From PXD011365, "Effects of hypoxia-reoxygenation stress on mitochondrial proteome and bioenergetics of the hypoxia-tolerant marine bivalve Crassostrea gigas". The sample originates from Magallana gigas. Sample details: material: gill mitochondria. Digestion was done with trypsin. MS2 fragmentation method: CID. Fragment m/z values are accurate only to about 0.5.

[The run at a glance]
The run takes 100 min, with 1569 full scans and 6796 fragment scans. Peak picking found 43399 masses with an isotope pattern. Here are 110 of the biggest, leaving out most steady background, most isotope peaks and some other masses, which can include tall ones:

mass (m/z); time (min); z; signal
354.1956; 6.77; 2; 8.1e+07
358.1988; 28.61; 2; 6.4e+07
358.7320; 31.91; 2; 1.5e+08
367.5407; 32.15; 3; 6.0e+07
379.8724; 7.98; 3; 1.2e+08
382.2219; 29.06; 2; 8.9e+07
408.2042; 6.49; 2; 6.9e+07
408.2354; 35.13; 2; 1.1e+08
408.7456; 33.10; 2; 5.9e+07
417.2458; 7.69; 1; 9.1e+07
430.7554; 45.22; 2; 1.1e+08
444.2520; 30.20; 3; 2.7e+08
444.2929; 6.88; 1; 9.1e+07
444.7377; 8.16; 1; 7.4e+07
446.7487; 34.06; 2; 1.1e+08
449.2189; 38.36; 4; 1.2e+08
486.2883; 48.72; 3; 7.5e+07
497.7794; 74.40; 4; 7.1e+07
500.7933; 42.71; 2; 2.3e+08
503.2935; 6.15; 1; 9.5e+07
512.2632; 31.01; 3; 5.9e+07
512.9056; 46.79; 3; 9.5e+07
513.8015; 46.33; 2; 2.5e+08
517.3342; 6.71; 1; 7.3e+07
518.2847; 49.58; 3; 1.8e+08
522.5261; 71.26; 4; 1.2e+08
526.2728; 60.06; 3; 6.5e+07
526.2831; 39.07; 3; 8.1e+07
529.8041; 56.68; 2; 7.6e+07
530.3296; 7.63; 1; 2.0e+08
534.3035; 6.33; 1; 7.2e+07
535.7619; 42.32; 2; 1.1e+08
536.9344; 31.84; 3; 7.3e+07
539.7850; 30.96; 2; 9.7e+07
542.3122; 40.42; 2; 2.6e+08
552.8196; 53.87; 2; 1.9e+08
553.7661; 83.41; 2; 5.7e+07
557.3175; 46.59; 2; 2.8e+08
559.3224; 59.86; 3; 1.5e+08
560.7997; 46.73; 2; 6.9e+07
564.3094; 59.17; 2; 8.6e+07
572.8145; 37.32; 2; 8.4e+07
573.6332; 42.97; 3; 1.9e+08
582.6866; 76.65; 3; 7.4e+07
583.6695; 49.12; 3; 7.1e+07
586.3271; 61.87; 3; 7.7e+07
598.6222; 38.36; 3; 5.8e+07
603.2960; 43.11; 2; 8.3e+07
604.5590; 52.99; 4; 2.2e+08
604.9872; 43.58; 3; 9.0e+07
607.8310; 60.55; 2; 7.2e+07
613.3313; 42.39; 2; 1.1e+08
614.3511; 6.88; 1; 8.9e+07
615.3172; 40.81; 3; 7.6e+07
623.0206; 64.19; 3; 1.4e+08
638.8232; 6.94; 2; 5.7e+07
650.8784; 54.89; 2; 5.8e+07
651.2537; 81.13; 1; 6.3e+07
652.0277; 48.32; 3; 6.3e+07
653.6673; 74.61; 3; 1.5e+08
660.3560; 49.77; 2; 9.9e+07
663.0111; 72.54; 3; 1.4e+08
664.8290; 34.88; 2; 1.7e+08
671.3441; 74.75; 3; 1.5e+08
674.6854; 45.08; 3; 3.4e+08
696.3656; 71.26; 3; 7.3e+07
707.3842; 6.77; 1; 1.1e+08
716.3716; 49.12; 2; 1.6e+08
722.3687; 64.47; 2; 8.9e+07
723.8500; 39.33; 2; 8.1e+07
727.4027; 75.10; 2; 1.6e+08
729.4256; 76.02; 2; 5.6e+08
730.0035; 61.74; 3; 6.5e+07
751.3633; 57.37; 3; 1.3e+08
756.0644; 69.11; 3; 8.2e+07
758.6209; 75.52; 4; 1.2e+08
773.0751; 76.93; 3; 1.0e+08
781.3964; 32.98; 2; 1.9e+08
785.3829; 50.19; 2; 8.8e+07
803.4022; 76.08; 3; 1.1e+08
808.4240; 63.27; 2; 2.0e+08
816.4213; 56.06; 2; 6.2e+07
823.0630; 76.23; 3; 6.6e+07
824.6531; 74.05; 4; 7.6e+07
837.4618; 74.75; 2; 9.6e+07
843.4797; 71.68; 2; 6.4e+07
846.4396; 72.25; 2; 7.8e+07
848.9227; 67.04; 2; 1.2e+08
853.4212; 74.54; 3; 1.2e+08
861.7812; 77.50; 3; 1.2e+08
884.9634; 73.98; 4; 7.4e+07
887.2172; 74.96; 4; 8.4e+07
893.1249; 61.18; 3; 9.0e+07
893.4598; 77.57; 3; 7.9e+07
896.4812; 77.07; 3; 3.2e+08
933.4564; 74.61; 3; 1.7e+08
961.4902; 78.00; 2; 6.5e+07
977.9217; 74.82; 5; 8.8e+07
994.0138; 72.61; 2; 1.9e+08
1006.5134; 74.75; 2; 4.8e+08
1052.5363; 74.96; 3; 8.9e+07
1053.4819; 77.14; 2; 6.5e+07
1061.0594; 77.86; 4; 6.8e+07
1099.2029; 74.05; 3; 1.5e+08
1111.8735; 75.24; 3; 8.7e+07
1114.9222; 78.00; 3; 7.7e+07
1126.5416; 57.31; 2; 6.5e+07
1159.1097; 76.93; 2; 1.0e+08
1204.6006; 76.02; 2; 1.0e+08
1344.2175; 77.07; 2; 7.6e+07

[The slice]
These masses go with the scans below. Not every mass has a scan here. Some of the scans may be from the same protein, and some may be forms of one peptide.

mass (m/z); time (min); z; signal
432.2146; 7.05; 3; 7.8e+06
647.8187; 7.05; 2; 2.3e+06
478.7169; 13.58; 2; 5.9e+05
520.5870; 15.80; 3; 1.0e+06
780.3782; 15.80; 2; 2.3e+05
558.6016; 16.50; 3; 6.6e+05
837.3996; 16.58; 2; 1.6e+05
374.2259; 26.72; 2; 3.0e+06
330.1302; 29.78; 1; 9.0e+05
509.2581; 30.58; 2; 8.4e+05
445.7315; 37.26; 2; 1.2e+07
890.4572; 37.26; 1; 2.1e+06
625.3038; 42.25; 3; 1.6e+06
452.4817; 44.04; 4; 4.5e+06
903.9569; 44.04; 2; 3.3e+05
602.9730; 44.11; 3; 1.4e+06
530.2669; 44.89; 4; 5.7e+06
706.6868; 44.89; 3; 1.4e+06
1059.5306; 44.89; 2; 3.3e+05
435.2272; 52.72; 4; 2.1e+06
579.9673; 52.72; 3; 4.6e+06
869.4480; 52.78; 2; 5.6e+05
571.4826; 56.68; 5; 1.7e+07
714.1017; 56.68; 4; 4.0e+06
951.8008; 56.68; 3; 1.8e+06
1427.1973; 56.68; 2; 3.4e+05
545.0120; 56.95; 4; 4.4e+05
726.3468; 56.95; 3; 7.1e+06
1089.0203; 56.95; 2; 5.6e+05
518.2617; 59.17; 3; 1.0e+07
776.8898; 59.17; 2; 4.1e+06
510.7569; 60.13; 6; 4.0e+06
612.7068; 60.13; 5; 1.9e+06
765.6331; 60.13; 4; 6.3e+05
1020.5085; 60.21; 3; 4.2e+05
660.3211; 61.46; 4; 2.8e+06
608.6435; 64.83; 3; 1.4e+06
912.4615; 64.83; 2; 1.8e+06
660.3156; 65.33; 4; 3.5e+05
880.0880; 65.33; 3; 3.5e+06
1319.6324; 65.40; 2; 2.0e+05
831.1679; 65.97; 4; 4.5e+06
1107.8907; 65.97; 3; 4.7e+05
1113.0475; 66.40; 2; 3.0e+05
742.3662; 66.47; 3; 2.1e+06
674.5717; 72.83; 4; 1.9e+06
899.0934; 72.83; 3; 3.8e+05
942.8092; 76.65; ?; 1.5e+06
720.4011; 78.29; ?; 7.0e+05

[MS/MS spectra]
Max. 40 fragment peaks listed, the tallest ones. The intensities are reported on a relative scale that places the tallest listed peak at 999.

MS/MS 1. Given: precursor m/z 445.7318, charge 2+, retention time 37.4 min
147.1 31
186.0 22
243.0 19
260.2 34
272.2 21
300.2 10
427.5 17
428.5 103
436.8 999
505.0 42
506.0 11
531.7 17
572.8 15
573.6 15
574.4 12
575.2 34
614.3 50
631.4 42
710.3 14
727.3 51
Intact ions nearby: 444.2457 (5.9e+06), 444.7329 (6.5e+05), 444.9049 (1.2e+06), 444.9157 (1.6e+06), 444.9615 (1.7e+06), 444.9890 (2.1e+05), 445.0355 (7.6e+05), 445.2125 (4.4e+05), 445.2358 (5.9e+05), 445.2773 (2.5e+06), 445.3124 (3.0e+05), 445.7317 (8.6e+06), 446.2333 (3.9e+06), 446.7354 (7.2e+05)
Interpreted peaks: 436.8 is precursor-H2O++, 428.5 is y3-H2O+, 727.3 is b6-NH3+, 147.1 is y1+, 300.2 is b3-NH3+
Candidates, best first:
1. QMGQWLK (prob. 99%)

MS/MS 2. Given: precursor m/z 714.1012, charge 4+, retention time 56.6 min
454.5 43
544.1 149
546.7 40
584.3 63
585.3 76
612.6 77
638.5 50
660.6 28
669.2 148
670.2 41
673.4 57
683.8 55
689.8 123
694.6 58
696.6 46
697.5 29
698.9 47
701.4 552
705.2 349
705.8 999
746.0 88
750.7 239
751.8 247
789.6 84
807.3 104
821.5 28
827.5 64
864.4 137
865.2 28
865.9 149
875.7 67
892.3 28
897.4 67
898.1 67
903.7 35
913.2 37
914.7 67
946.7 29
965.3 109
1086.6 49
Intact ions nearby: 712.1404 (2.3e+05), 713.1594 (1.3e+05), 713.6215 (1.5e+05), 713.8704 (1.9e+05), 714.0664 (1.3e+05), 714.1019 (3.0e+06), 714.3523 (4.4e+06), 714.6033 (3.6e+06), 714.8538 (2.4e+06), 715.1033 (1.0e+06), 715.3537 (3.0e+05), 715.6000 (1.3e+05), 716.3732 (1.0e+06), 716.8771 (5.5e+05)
Interpreted peaks: 751.8 is y18+++, 750.7 is y12++ or b12-H2O++, 544.1 is y9++, 864.4 is y14++, 689.8 is y17+++, 965.3 is y16++, 807.3 is y13++ or b13-H2O++, 585.3 is b5-NH3+, 914.7 is y15++, 1086.6 is y9+
Candidates, best first:
1. QMDNLWHTTNIYLHPTIHQYAEK (prob. 99%)

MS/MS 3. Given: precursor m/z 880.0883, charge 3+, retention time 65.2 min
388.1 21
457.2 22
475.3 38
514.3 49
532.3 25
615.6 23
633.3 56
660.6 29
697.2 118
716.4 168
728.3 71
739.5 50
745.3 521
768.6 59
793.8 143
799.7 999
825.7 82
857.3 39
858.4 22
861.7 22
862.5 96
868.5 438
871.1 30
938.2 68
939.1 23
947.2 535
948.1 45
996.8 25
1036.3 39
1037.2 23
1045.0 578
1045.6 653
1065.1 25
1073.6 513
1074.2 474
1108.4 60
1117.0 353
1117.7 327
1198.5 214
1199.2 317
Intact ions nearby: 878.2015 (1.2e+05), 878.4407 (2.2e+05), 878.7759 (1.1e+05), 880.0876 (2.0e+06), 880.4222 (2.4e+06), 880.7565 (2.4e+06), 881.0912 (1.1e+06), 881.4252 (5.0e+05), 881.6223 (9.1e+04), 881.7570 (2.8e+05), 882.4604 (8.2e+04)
Interpreted peaks: 799.7 is y21+++, 1045.0 is y18++, 947.2 is y16++, 745.3 is y20+++, 1073.6 is y19++, 1117.0 is y20++, 1198.5 is y21++, 793.8 is y21-H2O+++ or y21-NH3+++, 697.2 is y18+++, 825.7 is y14++, 728.3 is b7-H2O+, 768.6 is y13++, 475.3 is b4-H2O+, 996.8 is y17++, 532.3 is b5-H2O+, 457.2 is y8++, 388.1 is b3-H2O+
Candidates, best first:
1. EIYSGPVENNSENYEHIAQAVFK (prob. 90%)

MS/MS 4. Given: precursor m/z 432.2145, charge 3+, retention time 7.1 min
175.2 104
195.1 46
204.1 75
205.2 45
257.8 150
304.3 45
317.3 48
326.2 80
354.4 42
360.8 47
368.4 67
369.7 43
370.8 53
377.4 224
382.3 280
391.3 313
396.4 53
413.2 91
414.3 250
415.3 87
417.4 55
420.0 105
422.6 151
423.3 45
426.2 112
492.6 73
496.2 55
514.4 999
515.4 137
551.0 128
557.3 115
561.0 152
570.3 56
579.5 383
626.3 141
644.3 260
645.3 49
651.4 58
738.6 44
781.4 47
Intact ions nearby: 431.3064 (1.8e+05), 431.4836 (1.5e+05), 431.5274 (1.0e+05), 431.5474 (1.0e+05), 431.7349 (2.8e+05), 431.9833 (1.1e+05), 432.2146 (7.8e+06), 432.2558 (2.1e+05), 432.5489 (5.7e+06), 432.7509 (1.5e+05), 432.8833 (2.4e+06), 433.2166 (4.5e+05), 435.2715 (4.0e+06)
Interpreted peaks: 514.4 is y4+, 579.5 is y11++, 391.3 is b8++, 382.3 is b8-H2O++, 644.3 is b7+, 561.0 is b11++, 257.8 is y4++, 626.3 is b7-H2O+, 515.4 is y4+ 13C, 551.0 is y10++, 557.3 is b6+, 426.2 is precursor-H2O+++, 175.2 is y1+, 326.2 is y5++, 651.4 is y5+, 570.3 is y11-H2O++, 645.3 is b7+ 13C, 781.4 is b8+, 360.8 is y6-H2O++, 195.1 is b2+, 304.3 is y2+, 738.6 is y6+, 369.7 is y6++
Candidates, best first:
1. HGGYAASHPLER (prob. 99%)

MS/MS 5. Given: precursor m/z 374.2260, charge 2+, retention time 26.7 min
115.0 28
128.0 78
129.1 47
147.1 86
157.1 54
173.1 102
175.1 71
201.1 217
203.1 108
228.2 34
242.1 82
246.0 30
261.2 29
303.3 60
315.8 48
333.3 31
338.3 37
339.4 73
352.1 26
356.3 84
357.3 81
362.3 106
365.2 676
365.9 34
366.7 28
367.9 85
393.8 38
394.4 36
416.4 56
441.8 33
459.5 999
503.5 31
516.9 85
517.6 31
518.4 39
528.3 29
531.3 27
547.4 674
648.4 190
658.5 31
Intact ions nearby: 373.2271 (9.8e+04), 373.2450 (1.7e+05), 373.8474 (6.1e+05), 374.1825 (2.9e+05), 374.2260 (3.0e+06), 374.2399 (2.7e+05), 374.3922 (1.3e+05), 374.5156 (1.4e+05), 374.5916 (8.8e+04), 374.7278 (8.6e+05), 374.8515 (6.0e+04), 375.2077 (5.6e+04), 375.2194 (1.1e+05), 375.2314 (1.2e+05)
Interpreted peaks: 365.2 is precursor-H2O++, 547.4 is y5+, 201.1 is b2+, 648.4 is y6+, 173.1 is a2+, 147.1 is y1+, 303.3 is y3+, 416.4 is y4+, 228.2 is y2-H2O+
Candidates, best first:
1. VTMIGVK (prob. 70%)
2. VTMLGVK (prob. 30%)

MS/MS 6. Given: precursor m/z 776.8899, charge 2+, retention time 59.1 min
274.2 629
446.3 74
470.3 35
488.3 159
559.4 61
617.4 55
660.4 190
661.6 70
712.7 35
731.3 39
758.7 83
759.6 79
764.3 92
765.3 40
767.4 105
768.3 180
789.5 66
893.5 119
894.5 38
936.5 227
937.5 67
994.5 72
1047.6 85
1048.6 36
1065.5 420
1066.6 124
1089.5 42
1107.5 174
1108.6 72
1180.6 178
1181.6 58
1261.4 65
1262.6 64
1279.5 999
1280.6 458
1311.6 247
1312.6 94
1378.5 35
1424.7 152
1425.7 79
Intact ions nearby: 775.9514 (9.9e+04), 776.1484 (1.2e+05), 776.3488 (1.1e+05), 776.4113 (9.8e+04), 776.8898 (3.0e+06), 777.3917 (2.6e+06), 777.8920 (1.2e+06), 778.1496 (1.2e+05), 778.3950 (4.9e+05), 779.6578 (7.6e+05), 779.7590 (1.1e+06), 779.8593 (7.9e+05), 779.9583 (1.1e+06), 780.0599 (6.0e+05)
Interpreted peaks: 1279.5 is b11+, 274.2 is y2+, 1280.6 is b11+ 13C, 1065.5 is y9+, 1311.6 is y11+, 936.5 is y8+, 660.4 is y6+, 1180.6 is y10+, 1107.5 is b9+, 488.3 is b4+, 1424.7 is y12+, 1066.6 is y9+ 13C, 893.5 is b7+, 1312.6 is y11+ 13C, 764.3 is b6+, 1047.6 is y9-H2O+, 1425.7 is y12+ 13C, 446.3 is y4+, 1108.6 is b9+ 13C, 994.5 is b8+, 661.6 is y6+ 13C, 937.5 is y8+ 13C, 789.5 is y7+, 559.4 is y5+, 1181.6 is y10+ 13C, 617.4 is b5+, 1089.5 is b9-H2O+, 765.3 is b6+ 13C, 894.5 is b7+ 13C, 470.3 is b4-H2O+
Candidates, best first:
1. KLMDEFETIGDVR (prob. 99%)

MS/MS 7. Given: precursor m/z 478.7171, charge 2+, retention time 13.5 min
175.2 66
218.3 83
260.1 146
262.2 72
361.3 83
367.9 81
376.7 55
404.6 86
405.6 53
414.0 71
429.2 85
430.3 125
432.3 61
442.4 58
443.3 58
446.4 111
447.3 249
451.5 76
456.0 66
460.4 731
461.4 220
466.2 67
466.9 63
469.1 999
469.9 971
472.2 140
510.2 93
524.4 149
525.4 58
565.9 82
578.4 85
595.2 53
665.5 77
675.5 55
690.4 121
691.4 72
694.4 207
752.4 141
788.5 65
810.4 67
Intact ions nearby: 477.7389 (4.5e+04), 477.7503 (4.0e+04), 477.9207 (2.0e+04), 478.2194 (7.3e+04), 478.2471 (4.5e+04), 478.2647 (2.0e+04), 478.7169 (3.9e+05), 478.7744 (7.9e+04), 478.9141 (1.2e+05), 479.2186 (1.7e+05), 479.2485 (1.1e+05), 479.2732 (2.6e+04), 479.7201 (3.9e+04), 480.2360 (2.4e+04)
Interpreted peaks: 447.3 is y4+, 752.4 is y7+, 430.3 is y4-NH3+, 510.2 is b5+, 578.4 is y5+, 429.2 is y4-H2O+, 361.3 is b4-H2O+, 367.9 is y7-H2O++, 665.5 is y6+, 175.2 is y1+, 376.7 is y7++
Candidates, best first:
1. GFSSMGSQR (prob. 99%)

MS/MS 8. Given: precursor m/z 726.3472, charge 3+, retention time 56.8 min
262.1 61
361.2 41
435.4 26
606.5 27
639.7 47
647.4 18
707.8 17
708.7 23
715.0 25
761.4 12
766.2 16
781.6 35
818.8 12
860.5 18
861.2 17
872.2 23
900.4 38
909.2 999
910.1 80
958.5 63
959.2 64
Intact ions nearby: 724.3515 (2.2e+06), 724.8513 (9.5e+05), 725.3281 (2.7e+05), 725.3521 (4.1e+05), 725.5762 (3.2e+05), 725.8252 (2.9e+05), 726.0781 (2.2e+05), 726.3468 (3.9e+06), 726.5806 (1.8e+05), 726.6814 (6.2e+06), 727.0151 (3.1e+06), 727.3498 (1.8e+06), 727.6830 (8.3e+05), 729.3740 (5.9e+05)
Interpreted peaks: 909.2 is y16++, 958.5 is y17++, 262.1 is b2+, 639.7 is y17+++, 361.2 is b3+, 781.6 is y13++, 606.5 is y16+++, 435.4 is y3+, 872.2 is b16++, 708.7 is b13++, 647.4 is y5+, 761.4 is y6+
Candidates, best first:
1. FNVPTGFGIHQSMNPDPYR (prob. 90%)

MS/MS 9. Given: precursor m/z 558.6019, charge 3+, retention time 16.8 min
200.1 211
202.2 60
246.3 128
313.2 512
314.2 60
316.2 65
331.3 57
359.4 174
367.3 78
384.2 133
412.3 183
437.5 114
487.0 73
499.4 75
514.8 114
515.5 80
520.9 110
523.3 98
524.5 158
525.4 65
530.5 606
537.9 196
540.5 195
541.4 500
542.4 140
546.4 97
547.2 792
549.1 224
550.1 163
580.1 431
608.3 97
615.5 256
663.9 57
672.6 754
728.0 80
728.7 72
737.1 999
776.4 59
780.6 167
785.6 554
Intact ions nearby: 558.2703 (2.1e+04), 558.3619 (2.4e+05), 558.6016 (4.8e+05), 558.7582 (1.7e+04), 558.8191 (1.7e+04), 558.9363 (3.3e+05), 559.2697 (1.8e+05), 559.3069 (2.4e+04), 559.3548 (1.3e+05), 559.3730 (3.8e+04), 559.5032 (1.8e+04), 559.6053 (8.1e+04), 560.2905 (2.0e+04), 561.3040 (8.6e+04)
Interpreted peaks: 737.1 is y13++, 672.6 is y12++, 530.5 is y9++, 313.2 is b3-H2O+, 580.1 is y10++, 615.5 is y11++, 780.6 is y14++, 437.5 is y7++, 520.9 is y14+++, 608.3 is y5+, 728.0 is y13-H2O++, 487.0 is y8++, 202.2 is b2+
Candidates, best first:
1. NSENAVSVHQPYNSK (prob. 99%)

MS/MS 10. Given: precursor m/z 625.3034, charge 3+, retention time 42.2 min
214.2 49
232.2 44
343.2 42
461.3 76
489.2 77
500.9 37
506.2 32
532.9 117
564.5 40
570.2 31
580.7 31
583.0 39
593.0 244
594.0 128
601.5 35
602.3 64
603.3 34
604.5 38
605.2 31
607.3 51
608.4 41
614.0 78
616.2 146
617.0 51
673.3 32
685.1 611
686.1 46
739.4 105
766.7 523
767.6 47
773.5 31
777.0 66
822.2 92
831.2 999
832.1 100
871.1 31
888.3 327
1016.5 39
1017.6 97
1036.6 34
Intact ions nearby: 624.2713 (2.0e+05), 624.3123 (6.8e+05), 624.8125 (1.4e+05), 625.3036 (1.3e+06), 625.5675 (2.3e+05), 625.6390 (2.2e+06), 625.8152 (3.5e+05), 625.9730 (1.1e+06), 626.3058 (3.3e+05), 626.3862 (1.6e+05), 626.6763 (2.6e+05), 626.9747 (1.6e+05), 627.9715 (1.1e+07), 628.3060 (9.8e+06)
Interpreted peaks: 831.2 is y15++, 685.1 is y13++, 766.7 is y14++, 888.3 is y16++, 593.0 is y11++, 616.2 is y6-H2O+, 822.2 is y15-H2O++, 489.2 is b4-NH3+, 602.3 is b5-NH3+, 214.2 is b2+, 343.2 is b3+, 564.5 is y10++, 603.3 is b5-NH3+ 13C, 506.2 is b4+, 673.3 is b6-NH3+
Candidates, best first:
1. VNEYIAGSYDKPDGFAK (prob. 90%)

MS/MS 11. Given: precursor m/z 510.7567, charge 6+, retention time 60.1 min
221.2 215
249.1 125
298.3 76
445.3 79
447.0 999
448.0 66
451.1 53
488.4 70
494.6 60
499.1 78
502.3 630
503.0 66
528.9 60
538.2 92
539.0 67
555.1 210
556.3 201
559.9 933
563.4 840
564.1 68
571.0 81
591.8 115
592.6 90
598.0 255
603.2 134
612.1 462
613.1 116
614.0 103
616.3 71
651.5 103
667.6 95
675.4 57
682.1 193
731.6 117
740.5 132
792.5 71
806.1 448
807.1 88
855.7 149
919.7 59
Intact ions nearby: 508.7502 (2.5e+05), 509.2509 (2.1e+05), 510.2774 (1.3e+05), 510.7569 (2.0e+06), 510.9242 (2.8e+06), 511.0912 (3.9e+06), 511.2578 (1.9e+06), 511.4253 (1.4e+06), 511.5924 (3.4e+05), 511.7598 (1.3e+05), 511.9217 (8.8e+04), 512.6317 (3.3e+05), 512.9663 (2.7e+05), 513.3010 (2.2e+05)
Interpreted peaks: 447.0 is y7++, 612.1 is y10++, 806.1 is b15++, 221.2 is a2+, 555.1 is y9++, 855.7 is b16++, 740.5 is b14++, 249.1 is b2+, 731.6 is b14-H2O++, 651.5 is b18+++, 571.0 is b16+++
Candidates, best first:
1. TFGDGVIHESHIDAMVQNSEPLHELKR (prob. 90%)

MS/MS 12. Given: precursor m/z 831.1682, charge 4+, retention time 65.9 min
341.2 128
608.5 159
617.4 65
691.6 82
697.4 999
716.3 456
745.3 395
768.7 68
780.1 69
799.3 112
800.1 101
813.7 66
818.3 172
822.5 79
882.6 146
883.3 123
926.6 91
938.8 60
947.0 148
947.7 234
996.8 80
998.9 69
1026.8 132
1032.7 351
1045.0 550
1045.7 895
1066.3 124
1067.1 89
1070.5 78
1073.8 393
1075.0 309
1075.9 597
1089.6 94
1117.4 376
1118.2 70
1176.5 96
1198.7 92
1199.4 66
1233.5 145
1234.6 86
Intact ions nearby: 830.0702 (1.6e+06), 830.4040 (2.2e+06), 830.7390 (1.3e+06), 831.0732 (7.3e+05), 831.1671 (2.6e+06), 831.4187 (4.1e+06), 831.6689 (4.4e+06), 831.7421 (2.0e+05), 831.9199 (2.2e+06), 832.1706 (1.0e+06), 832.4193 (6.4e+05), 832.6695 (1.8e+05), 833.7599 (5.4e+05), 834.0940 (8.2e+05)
Compared with scan 3, this peptide measures about 683.40 Da heavier. Shared peaks include scan 3's y16++, y17++, y18++, y18+++, y19++, y20++, y20+++ and y21++.
Interpreted peaks: 697.4 is y18+++, 1045.0 is y18++, 716.3 is y19+++, 745.3 is y20+++, 1073.8 is y19++, 1117.4 is y20++, 947.0 is y16++, 882.6 is y15++, 1233.5 is b11+, 1176.5 is b10+, 1089.6 is b9+, 1198.7 is y21++, 926.6 is b8+, 1234.6 is b11+ 13C, 996.8 is y17++, 780.1 is b14++, 617.4 is b11++
Candidates, best first:
1. INTNLKEIYSGPVENNSENYEHIAQAVFK (prob. 90%)

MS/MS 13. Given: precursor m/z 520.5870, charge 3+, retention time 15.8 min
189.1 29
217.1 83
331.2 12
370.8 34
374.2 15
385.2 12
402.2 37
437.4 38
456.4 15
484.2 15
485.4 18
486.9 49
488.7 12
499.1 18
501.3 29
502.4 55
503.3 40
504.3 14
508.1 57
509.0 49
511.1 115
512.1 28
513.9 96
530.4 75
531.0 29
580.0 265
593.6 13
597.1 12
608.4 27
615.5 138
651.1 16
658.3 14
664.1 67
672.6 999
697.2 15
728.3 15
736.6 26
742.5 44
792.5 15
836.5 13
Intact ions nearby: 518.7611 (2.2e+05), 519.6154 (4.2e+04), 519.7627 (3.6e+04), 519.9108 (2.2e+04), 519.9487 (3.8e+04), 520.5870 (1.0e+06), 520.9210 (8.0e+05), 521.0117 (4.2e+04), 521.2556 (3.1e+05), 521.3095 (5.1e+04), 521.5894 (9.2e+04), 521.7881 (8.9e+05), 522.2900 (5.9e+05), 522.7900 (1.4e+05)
Against scan 9, this peptide measures about 114.04 Da lighter. Recurring here: that scan's y5+, y7++, y8++, y9++, y10++, y11++ and y12++.
Interpreted peaks: 672.6 is y12++, 580.0 is y10++, 615.5 is y11++, 511.1 is y4+, 217.1 is b2+, 530.4 is y9++, 486.9 is y8++, 437.4 is y7++, 402.2 is b4+, 189.1 is a2+, 501.3 is b5+, 512.1 is y4+ 13C, 608.4 is y5+
Candidates, best first:
1. SENAVSVHQPYNSK (prob. 99%)

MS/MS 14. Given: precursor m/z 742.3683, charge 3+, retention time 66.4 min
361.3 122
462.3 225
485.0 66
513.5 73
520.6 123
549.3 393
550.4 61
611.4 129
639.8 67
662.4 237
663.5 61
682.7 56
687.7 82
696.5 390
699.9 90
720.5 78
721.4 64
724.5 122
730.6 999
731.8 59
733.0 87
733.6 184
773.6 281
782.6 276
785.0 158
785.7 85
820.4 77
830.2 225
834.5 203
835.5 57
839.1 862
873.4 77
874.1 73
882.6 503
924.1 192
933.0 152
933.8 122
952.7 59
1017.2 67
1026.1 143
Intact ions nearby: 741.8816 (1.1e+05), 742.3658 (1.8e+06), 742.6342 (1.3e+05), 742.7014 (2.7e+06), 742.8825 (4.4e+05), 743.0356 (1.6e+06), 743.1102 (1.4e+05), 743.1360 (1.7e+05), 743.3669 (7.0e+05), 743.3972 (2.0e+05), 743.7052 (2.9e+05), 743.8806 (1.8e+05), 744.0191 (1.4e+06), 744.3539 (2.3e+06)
Interpreted peaks: 839.1 is b16++, 882.6 is b17++, 549.3 is y4+, 696.5 is b13++, 773.6 is b15-H2O++, 782.6 is b15++, 662.4 is y5+, 462.3 is y3+, 834.5 is y7+, 924.1 is b18-H2O++, 733.6 is y6+, 933.0 is b18++, 1026.1 is b19++, 611.4 is b11++, 361.3 is y2+, 873.4 is b17-H2O++, 1017.2 is b19-H2O++, 639.8 is b12++, 550.4 is y4+ 13C, 663.5 is y5+ 13C, 835.5 is y7+ 13C
Candidates, best first:
1. NAYHGASPYLM[Oxidation]GLTALSTWR (prob. 90%)

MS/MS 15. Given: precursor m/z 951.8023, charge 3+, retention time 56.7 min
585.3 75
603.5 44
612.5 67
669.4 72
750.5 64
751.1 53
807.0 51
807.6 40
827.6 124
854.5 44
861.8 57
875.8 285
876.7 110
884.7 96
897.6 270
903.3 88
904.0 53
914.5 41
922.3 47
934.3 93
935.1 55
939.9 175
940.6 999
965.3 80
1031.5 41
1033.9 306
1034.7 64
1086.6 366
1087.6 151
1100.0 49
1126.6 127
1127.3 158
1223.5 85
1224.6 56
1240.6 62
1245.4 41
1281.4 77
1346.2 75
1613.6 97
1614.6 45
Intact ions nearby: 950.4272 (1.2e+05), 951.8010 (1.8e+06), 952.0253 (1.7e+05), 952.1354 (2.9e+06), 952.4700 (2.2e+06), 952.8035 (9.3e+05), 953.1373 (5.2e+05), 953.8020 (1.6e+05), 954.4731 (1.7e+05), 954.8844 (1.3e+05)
The same neutral mass as scan 2, at another charge and at about the same time. The peaks in common include scan 2's y9+, y15++ and y16++.
Interpreted peaks: 1086.6 is y9+, 1033.9 is y17++, 875.8 is b14-H2O++ or b14-NH3++, 1087.6 is y9+ 13C, 1126.6 is y18++, 1613.6 is b13-NH3+, 884.7 is b14++, 903.3 is b22+++ or y22-H2O+++, 1223.5 is y10+, 965.3 is y16++, 585.3 is b5-NH3+, 1224.6 is y10+ 13C, 1614.6 is b13-NH3+ 13C, 914.5 is y15++
Candidates, best first:
1. QMDNLWHTTNIYLHPTIHQYAEK (prob. 90%)

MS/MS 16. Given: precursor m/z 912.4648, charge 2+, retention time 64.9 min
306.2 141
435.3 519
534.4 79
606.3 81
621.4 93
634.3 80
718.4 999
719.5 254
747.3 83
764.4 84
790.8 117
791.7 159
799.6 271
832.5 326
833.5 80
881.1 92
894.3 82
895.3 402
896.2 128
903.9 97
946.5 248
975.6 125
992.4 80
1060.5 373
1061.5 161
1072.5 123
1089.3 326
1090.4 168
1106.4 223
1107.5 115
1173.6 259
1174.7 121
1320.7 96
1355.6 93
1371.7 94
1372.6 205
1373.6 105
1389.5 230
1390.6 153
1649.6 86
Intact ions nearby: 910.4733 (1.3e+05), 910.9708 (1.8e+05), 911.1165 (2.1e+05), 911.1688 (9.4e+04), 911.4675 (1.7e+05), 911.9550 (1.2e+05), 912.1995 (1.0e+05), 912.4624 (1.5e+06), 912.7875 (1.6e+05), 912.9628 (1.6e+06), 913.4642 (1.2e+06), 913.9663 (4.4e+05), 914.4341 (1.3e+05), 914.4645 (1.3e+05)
Interpreted peaks: 718.4 is y6+, 435.3 is y3+, 1060.5 is y9+, 832.5 is y7+, 799.6 is y13++, 1173.6 is y10+, 719.5 is y6+ 13C, 946.5 is y8+, 1061.5 is y9+ 13C, 306.2 is y2+, 975.6 is b8-NH3+, 1174.7 is y10+ 13C, 1320.7 is y11+, 1371.7 is b12-H2O+, 621.4 is y5+, 764.4 is b6+, 747.3 is b6-NH3+, 833.5 is y7+ 13C, 634.3 is b5-NH3+, 534.4 is y4+
Candidates, best first:
1. ILYNFLNNNPSVEMR (prob. 99%)

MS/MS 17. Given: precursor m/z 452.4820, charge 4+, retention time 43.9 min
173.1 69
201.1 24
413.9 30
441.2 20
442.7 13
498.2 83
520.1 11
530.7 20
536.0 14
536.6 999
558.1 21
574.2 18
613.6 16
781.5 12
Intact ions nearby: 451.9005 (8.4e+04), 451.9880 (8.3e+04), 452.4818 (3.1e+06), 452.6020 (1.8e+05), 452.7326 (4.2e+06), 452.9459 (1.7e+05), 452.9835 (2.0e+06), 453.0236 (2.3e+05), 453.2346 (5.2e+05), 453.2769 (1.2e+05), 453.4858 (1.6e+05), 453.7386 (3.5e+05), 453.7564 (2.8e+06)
Interpreted peaks: 536.6 is y13+++, 498.2 is y12+++, 173.1 is a2+, 413.9 is y6++, 201.1 is b2+
Candidates, best first:
1. SIDSRPLPDWYDKSK (prob. 90%)

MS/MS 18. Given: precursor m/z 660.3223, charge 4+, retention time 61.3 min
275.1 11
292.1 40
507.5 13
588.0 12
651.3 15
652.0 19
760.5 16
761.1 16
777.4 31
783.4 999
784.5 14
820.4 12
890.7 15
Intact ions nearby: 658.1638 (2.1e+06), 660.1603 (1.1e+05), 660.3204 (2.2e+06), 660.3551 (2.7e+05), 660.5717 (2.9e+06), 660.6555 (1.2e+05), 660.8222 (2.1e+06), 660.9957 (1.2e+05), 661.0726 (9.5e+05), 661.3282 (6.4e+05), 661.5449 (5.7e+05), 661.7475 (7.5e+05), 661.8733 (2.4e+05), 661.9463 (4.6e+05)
Interpreted peaks: 783.4 is y19+++, 292.1 is b2+
Candidates, best first:
1. YQPNWDSLDTRPLPEWYDKSK (prob. 60%)
2. another sequence or form (prob. 40%)

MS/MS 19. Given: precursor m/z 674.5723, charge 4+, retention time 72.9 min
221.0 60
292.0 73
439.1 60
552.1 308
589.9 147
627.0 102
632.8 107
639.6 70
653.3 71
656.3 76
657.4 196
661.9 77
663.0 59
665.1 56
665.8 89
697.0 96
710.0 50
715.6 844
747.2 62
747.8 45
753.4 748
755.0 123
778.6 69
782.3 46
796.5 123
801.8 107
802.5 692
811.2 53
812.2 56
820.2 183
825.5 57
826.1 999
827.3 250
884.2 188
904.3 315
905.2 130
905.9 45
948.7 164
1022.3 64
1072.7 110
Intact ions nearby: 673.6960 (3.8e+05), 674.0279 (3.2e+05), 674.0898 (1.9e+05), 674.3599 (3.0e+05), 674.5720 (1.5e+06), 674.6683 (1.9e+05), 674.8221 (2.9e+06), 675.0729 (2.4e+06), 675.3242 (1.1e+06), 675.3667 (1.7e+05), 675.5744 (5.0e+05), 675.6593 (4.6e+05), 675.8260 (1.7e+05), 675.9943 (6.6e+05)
Interpreted peaks: 715.6 is y18+++, 753.4 is y19+++, 802.5 is y20+++, 552.1 is b5+, 884.2 is y15++, 948.7 is y16++, 589.9 is y15+++, 1072.7 is y18++, 632.8 is y16+++, 697.0 is y12++, 292.0 is b3+, 653.3 is b6+, 639.6 is y11++, 221.0 is b2+, 439.1 is b4+, 710.0 is b12++, 782.3 is b7-H2O+
Candidates, best first:
1. GYAFITFENPYDAEDAIKEMDKK (prob. 99%)

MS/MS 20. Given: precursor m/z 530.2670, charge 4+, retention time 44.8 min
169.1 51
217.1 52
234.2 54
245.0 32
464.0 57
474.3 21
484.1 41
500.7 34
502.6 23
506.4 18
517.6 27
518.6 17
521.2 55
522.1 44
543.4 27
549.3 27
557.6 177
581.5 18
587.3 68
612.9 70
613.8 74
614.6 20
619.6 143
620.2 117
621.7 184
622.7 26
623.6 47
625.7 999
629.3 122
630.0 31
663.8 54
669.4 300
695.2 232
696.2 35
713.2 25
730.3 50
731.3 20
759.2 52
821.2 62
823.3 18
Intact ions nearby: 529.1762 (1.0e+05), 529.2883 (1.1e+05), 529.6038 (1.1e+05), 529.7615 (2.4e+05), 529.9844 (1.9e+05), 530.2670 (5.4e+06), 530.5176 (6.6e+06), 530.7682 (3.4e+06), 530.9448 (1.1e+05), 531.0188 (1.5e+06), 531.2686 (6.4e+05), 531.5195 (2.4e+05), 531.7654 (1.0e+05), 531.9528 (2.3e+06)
Interpreted peaks: 625.7 is y16+++, 669.4 is y17+++, 695.2 is y12++, 621.7 is y11++, 557.6 is y10++, 629.3 is b16+++, 234.2 is y2+, 730.3 is b6+, 484.1 is y9++, 245.0 is b2+, 713.2 is b6-NH3+, 474.3 is b4+, 731.3 is b6+ 13C
Candidates, best first:
1. LMDNQQFQFGHALKPESK (prob. 99%)

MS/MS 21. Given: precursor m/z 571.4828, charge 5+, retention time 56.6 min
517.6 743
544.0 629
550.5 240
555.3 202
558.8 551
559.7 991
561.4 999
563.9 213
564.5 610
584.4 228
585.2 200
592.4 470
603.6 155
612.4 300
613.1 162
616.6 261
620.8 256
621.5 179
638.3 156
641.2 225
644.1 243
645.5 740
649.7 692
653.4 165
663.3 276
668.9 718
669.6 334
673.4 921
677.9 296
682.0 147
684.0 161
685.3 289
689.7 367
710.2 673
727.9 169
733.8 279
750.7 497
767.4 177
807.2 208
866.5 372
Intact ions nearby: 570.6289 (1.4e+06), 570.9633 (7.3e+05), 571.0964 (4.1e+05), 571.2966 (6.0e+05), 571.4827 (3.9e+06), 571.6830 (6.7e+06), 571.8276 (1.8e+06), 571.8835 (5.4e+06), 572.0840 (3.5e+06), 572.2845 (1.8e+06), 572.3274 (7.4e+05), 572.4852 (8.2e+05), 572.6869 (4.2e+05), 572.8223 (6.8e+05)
Interpreted peaks: 668.9 is y11++, 564.5 is b9++, 750.7 is y12++, 677.9 is b11++, 807.2 is y13++ or b13-H2O++, 638.3 is y5+
Candidates, best first:
1. QMDNLWHTTNIYLHPTIHQYAEK (prob. 90%)

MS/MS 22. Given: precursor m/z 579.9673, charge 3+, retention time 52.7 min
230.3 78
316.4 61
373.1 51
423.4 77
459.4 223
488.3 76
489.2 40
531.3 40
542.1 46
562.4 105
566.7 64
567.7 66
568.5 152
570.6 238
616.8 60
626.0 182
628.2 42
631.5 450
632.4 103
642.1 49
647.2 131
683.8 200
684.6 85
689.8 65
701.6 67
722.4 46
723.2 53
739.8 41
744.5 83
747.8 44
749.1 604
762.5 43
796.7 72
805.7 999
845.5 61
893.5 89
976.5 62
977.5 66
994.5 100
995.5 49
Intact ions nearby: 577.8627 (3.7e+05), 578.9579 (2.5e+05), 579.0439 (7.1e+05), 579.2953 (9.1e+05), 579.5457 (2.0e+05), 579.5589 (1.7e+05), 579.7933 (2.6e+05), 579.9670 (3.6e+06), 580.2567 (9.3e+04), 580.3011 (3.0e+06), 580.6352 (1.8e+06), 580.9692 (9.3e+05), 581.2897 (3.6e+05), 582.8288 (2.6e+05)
Relative to scan 6, this peptide measures about 185.11 Da heavier. Shared peaks include that scan's b4+, b7+ and b8+. Shifted by that mass: that scan's y2+ to 459.4 (y4+ here), y4+ to 631.5 (y6+ here), y5+ to 744.5 (y7+ here), y6+ to 845.5 (y8+ here).
Interpreted peaks: 805.7 is y14++, 749.1 is y13++, 631.5 is y6+, 459.4 is y4+, 683.8 is y12++, 626.0 is y11++, 632.4 is y6+ 13C, 994.5 is b8+, 893.5 is b7+, 744.5 is y7+, 230.3 is y4++, 423.4 is y8++, 488.3 is b4+, 977.5 is b8-NH3+, 689.8 is b12++, 976.5 is b8-H2O+, 845.5 is y8+, 316.4 is y6++, 995.5 is b8+ 13C
Candidates, best first:
1. KLMDEFETIGDVRGK (prob. 99%)

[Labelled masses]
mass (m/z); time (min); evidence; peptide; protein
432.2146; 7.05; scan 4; HGGYAASHPLER; Acyl-CoA dehydrogenase family member 9, mitochondrial (A0A8W8LL99)
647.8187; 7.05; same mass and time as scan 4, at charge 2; HGGYAASHPLER; Acyl-CoA dehydrogenase family member 9, mitochondrial (A0A8W8LL99)
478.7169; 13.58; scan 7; GFSSMGSQR; RRM domain-containing protein (A0A8W8IWP3)
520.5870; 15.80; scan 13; SENAVSVHQPYNSK; Acyl-CoA dehydrogenase family member 9, mitochondrial (A0A8W8LL99)
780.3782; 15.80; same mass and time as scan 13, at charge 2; SENAVSVHQPYNSK; Acyl-CoA dehydrogenase family member 9, mitochondrial (A0A8W8LL99)
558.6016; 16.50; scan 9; NSENAVSVHQPYNSK; Acyl-CoA dehydrogenase family member 9, mitochondrial (A0A8W8LL99)
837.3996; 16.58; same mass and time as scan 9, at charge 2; NSENAVSVHQPYNSK; Acyl-CoA dehydrogenase family member 9, mitochondrial (A0A8W8LL99)
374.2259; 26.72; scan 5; VTMIGVK (I or L uncertain); alpha-L-fucosidase (A0A8W8NJ56)
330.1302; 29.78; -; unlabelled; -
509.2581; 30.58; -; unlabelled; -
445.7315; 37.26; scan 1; QMGQWLK; alpha-L-fucosidase (A0A8W8NJ56)
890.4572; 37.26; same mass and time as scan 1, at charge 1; QMGQWLK; alpha-L-fucosidase (A0A8W8NJ56)
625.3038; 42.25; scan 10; VNEYIAGSYDKPDGFAK; Glucose-6-phosphate 1-dehydrogenase (A0A8W8M5I8)
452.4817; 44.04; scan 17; SIDSRPLPDWYDKSK; a variant or close relative of alpha-L-fucosidase (A0A8W8NJ56)
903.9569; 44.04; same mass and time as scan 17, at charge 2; SIDSRPLPDWYDKSK; a variant or close relative of alpha-L-fucosidase (A0A8W8NJ56)
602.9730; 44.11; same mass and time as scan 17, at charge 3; SIDSRPLPDWYDKSK; a variant or close relative of alpha-L-fucosidase (A0A8W8NJ56)
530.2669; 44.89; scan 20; LMDNQQFQFGHALKPESK; Alkylglycerone-phosphate synthase (A0A8W8NCV6)
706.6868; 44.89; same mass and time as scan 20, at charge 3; LMDNQQFQFGHALKPESK; Alkylglycerone-phosphate synthase (A0A8W8NCV6)
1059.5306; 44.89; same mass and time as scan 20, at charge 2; LMDNQQFQFGHALKPESK; Alkylglycerone-phosphate synthase (A0A8W8NCV6)
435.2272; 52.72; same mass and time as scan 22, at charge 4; KLMDEFETIGDVRGK; Alanine--glyoxylate aminotransferase 2, mitochondrial (A0A8W8K423)
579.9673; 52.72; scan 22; KLMDEFETIGDVRGK; Alanine--glyoxylate aminotransferase 2, mitochondrial (A0A8W8K423)
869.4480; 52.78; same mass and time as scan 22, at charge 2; KLMDEFETIGDVRGK; Alanine--glyoxylate aminotransferase 2, mitochondrial (A0A8W8K423)
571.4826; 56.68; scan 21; QMDNLWHTTNIYLHPTIHQYAEK; Alanine--glyoxylate aminotransferase 2, mitochondrial (A0A8W8K423)
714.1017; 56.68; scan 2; QMDNLWHTTNIYLHPTIHQYAEK; Alanine--glyoxylate aminotransferase 2, mitochondrial (A0A8W8K423)
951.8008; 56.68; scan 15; QMDNLWHTTNIYLHPTIHQYAEK; Alanine--glyoxylate aminotransferase 2, mitochondrial (A0A8W8K423)
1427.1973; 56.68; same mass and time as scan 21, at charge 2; QMDNLWHTTNIYLHPTIHQYAEK; Alanine--glyoxylate aminotransferase 2, mitochondrial (A0A8W8K423)
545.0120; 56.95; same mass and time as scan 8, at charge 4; FNVPTGFGIHQSMNPDPYR; Alanine--glyoxylate aminotransferase 2, mitochondrial (A0A8W8K423)
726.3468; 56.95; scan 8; FNVPTGFGIHQSMNPDPYR; Alanine--glyoxylate aminotransferase 2, mitochondrial (A0A8W8K423)
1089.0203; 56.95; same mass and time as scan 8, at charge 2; FNVPTGFGIHQSMNPDPYR; Alanine--glyoxylate aminotransferase 2, mitochondrial (A0A8W8K423)
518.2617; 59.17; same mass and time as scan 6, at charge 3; KLMDEFETIGDVR; Alanine--glyoxylate aminotransferase 2, mitochondrial (A0A8W8K423)
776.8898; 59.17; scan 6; KLMDEFETIGDVR; Alanine--glyoxylate aminotransferase 2, mitochondrial (A0A8W8K423)
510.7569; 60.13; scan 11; TFGDGVIHESHIDAMVQNSEPLHELKR; Acetyl-CoA hydrolase (A0A8W8KFX7)
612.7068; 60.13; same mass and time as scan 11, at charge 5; TFGDGVIHESHIDAMVQNSEPLHELKR; Acetyl-CoA hydrolase (A0A8W8KFX7)
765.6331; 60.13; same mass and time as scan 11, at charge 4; TFGDGVIHESHIDAMVQNSEPLHELKR; Acetyl-CoA hydrolase (A0A8W8KFX7)
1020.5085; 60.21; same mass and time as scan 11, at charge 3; TFGDGVIHESHIDAMVQNSEPLHELKR; Acetyl-CoA hydrolase (A0A8W8KFX7)
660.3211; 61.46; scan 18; YQPNWDSLDTRPLPEWYDKSK (uncertain); alpha-L-fucosidase (A0A8W8NJ56), if the peptide is right
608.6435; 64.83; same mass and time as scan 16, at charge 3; ILYNFLNNNPSVEMR; Acetyl-CoA hydrolase (A0A8W8KFX7)
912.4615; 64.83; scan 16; ILYNFLNNNPSVEMR; Acetyl-CoA hydrolase (A0A8W8KFX7)
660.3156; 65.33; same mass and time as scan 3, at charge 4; EIYSGPVENNSENYEHIAQAVFK; Acyl-CoA dehydrogenase family member 9, mitochondrial (A0A8W8LL99)
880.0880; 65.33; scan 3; EIYSGPVENNSENYEHIAQAVFK; Acyl-CoA dehydrogenase family member 9, mitochondrial (A0A8W8LL99)
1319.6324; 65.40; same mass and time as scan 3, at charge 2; EIYSGPVENNSENYEHIAQAVFK; Acyl-CoA dehydrogenase family member 9, mitochondrial (A0A8W8LL99)
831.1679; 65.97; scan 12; INTNLKEIYSGPVENNSENYEHIAQAVFK; Acyl-CoA dehydrogenase family member 9, mitochondrial (A0A8W8LL99)
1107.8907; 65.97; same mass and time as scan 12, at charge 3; INTNLKEIYSGPVENNSENYEHIAQAVFK; Acyl-CoA dehydrogenase family member 9, mitochondrial (A0A8W8LL99)
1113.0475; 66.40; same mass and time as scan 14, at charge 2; NAYHGASPYLM[Oxidation]GLTALSTWR; Alanine--glyoxylate aminotransferase 2, mitochondrial (A0A8W8K423)
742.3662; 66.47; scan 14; NAYHGASPYLM[Oxidation]GLTALSTWR; Alanine--glyoxylate aminotransferase 2, mitochondrial (A0A8W8K423)
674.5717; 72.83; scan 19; GYAFITFENPYDAEDAIKEMDKK; RRM domain-containing protein (A0A8W8IWP3)
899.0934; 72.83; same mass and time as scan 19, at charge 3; GYAFITFENPYDAEDAIKEMDKK; RRM domain-containing protein (A0A8W8IWP3)
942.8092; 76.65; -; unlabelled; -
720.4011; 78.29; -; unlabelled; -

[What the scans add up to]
- Scans 1, 5 and 17: 3 peptides of alpha-L-fucosidase (A0A8W8NJ56, Magallana gigas) or of its close relatives. Scan 18 may belong here too.
- Scans 2, 6, 8, 14, 15, 21 and 22: 5 peptides of Alanine--glyoxylate aminotransferase 2, mitochondrial (A0A8W8K423, Magallana gigas). These scans cover residues 107-129, 172-210 and 397-411 of its 486 residues.
- Scans 3, 4, 9, 12 and 13: 5 peptides of Acyl-CoA dehydrogenase family member 9, mitochondrial (A0A8W8LL99, Magallana gigas). These scans cover residues 513-527 and 623-663 of its 665 residues.
- Scans 7 and 19: 2 peptides of RRM domain-containing protein (A0A8W8IWP3, Magallana gigas). These scans cover residues 52-74 and 1041-1049 of its 1138 residues.
- Scans 11 and 16: 2 peptides of Acetyl-CoA hydrolase (A0A8W8KFX7, Magallana gigas). These scans cover residues 194-220 and 308-322 of its 469 residues.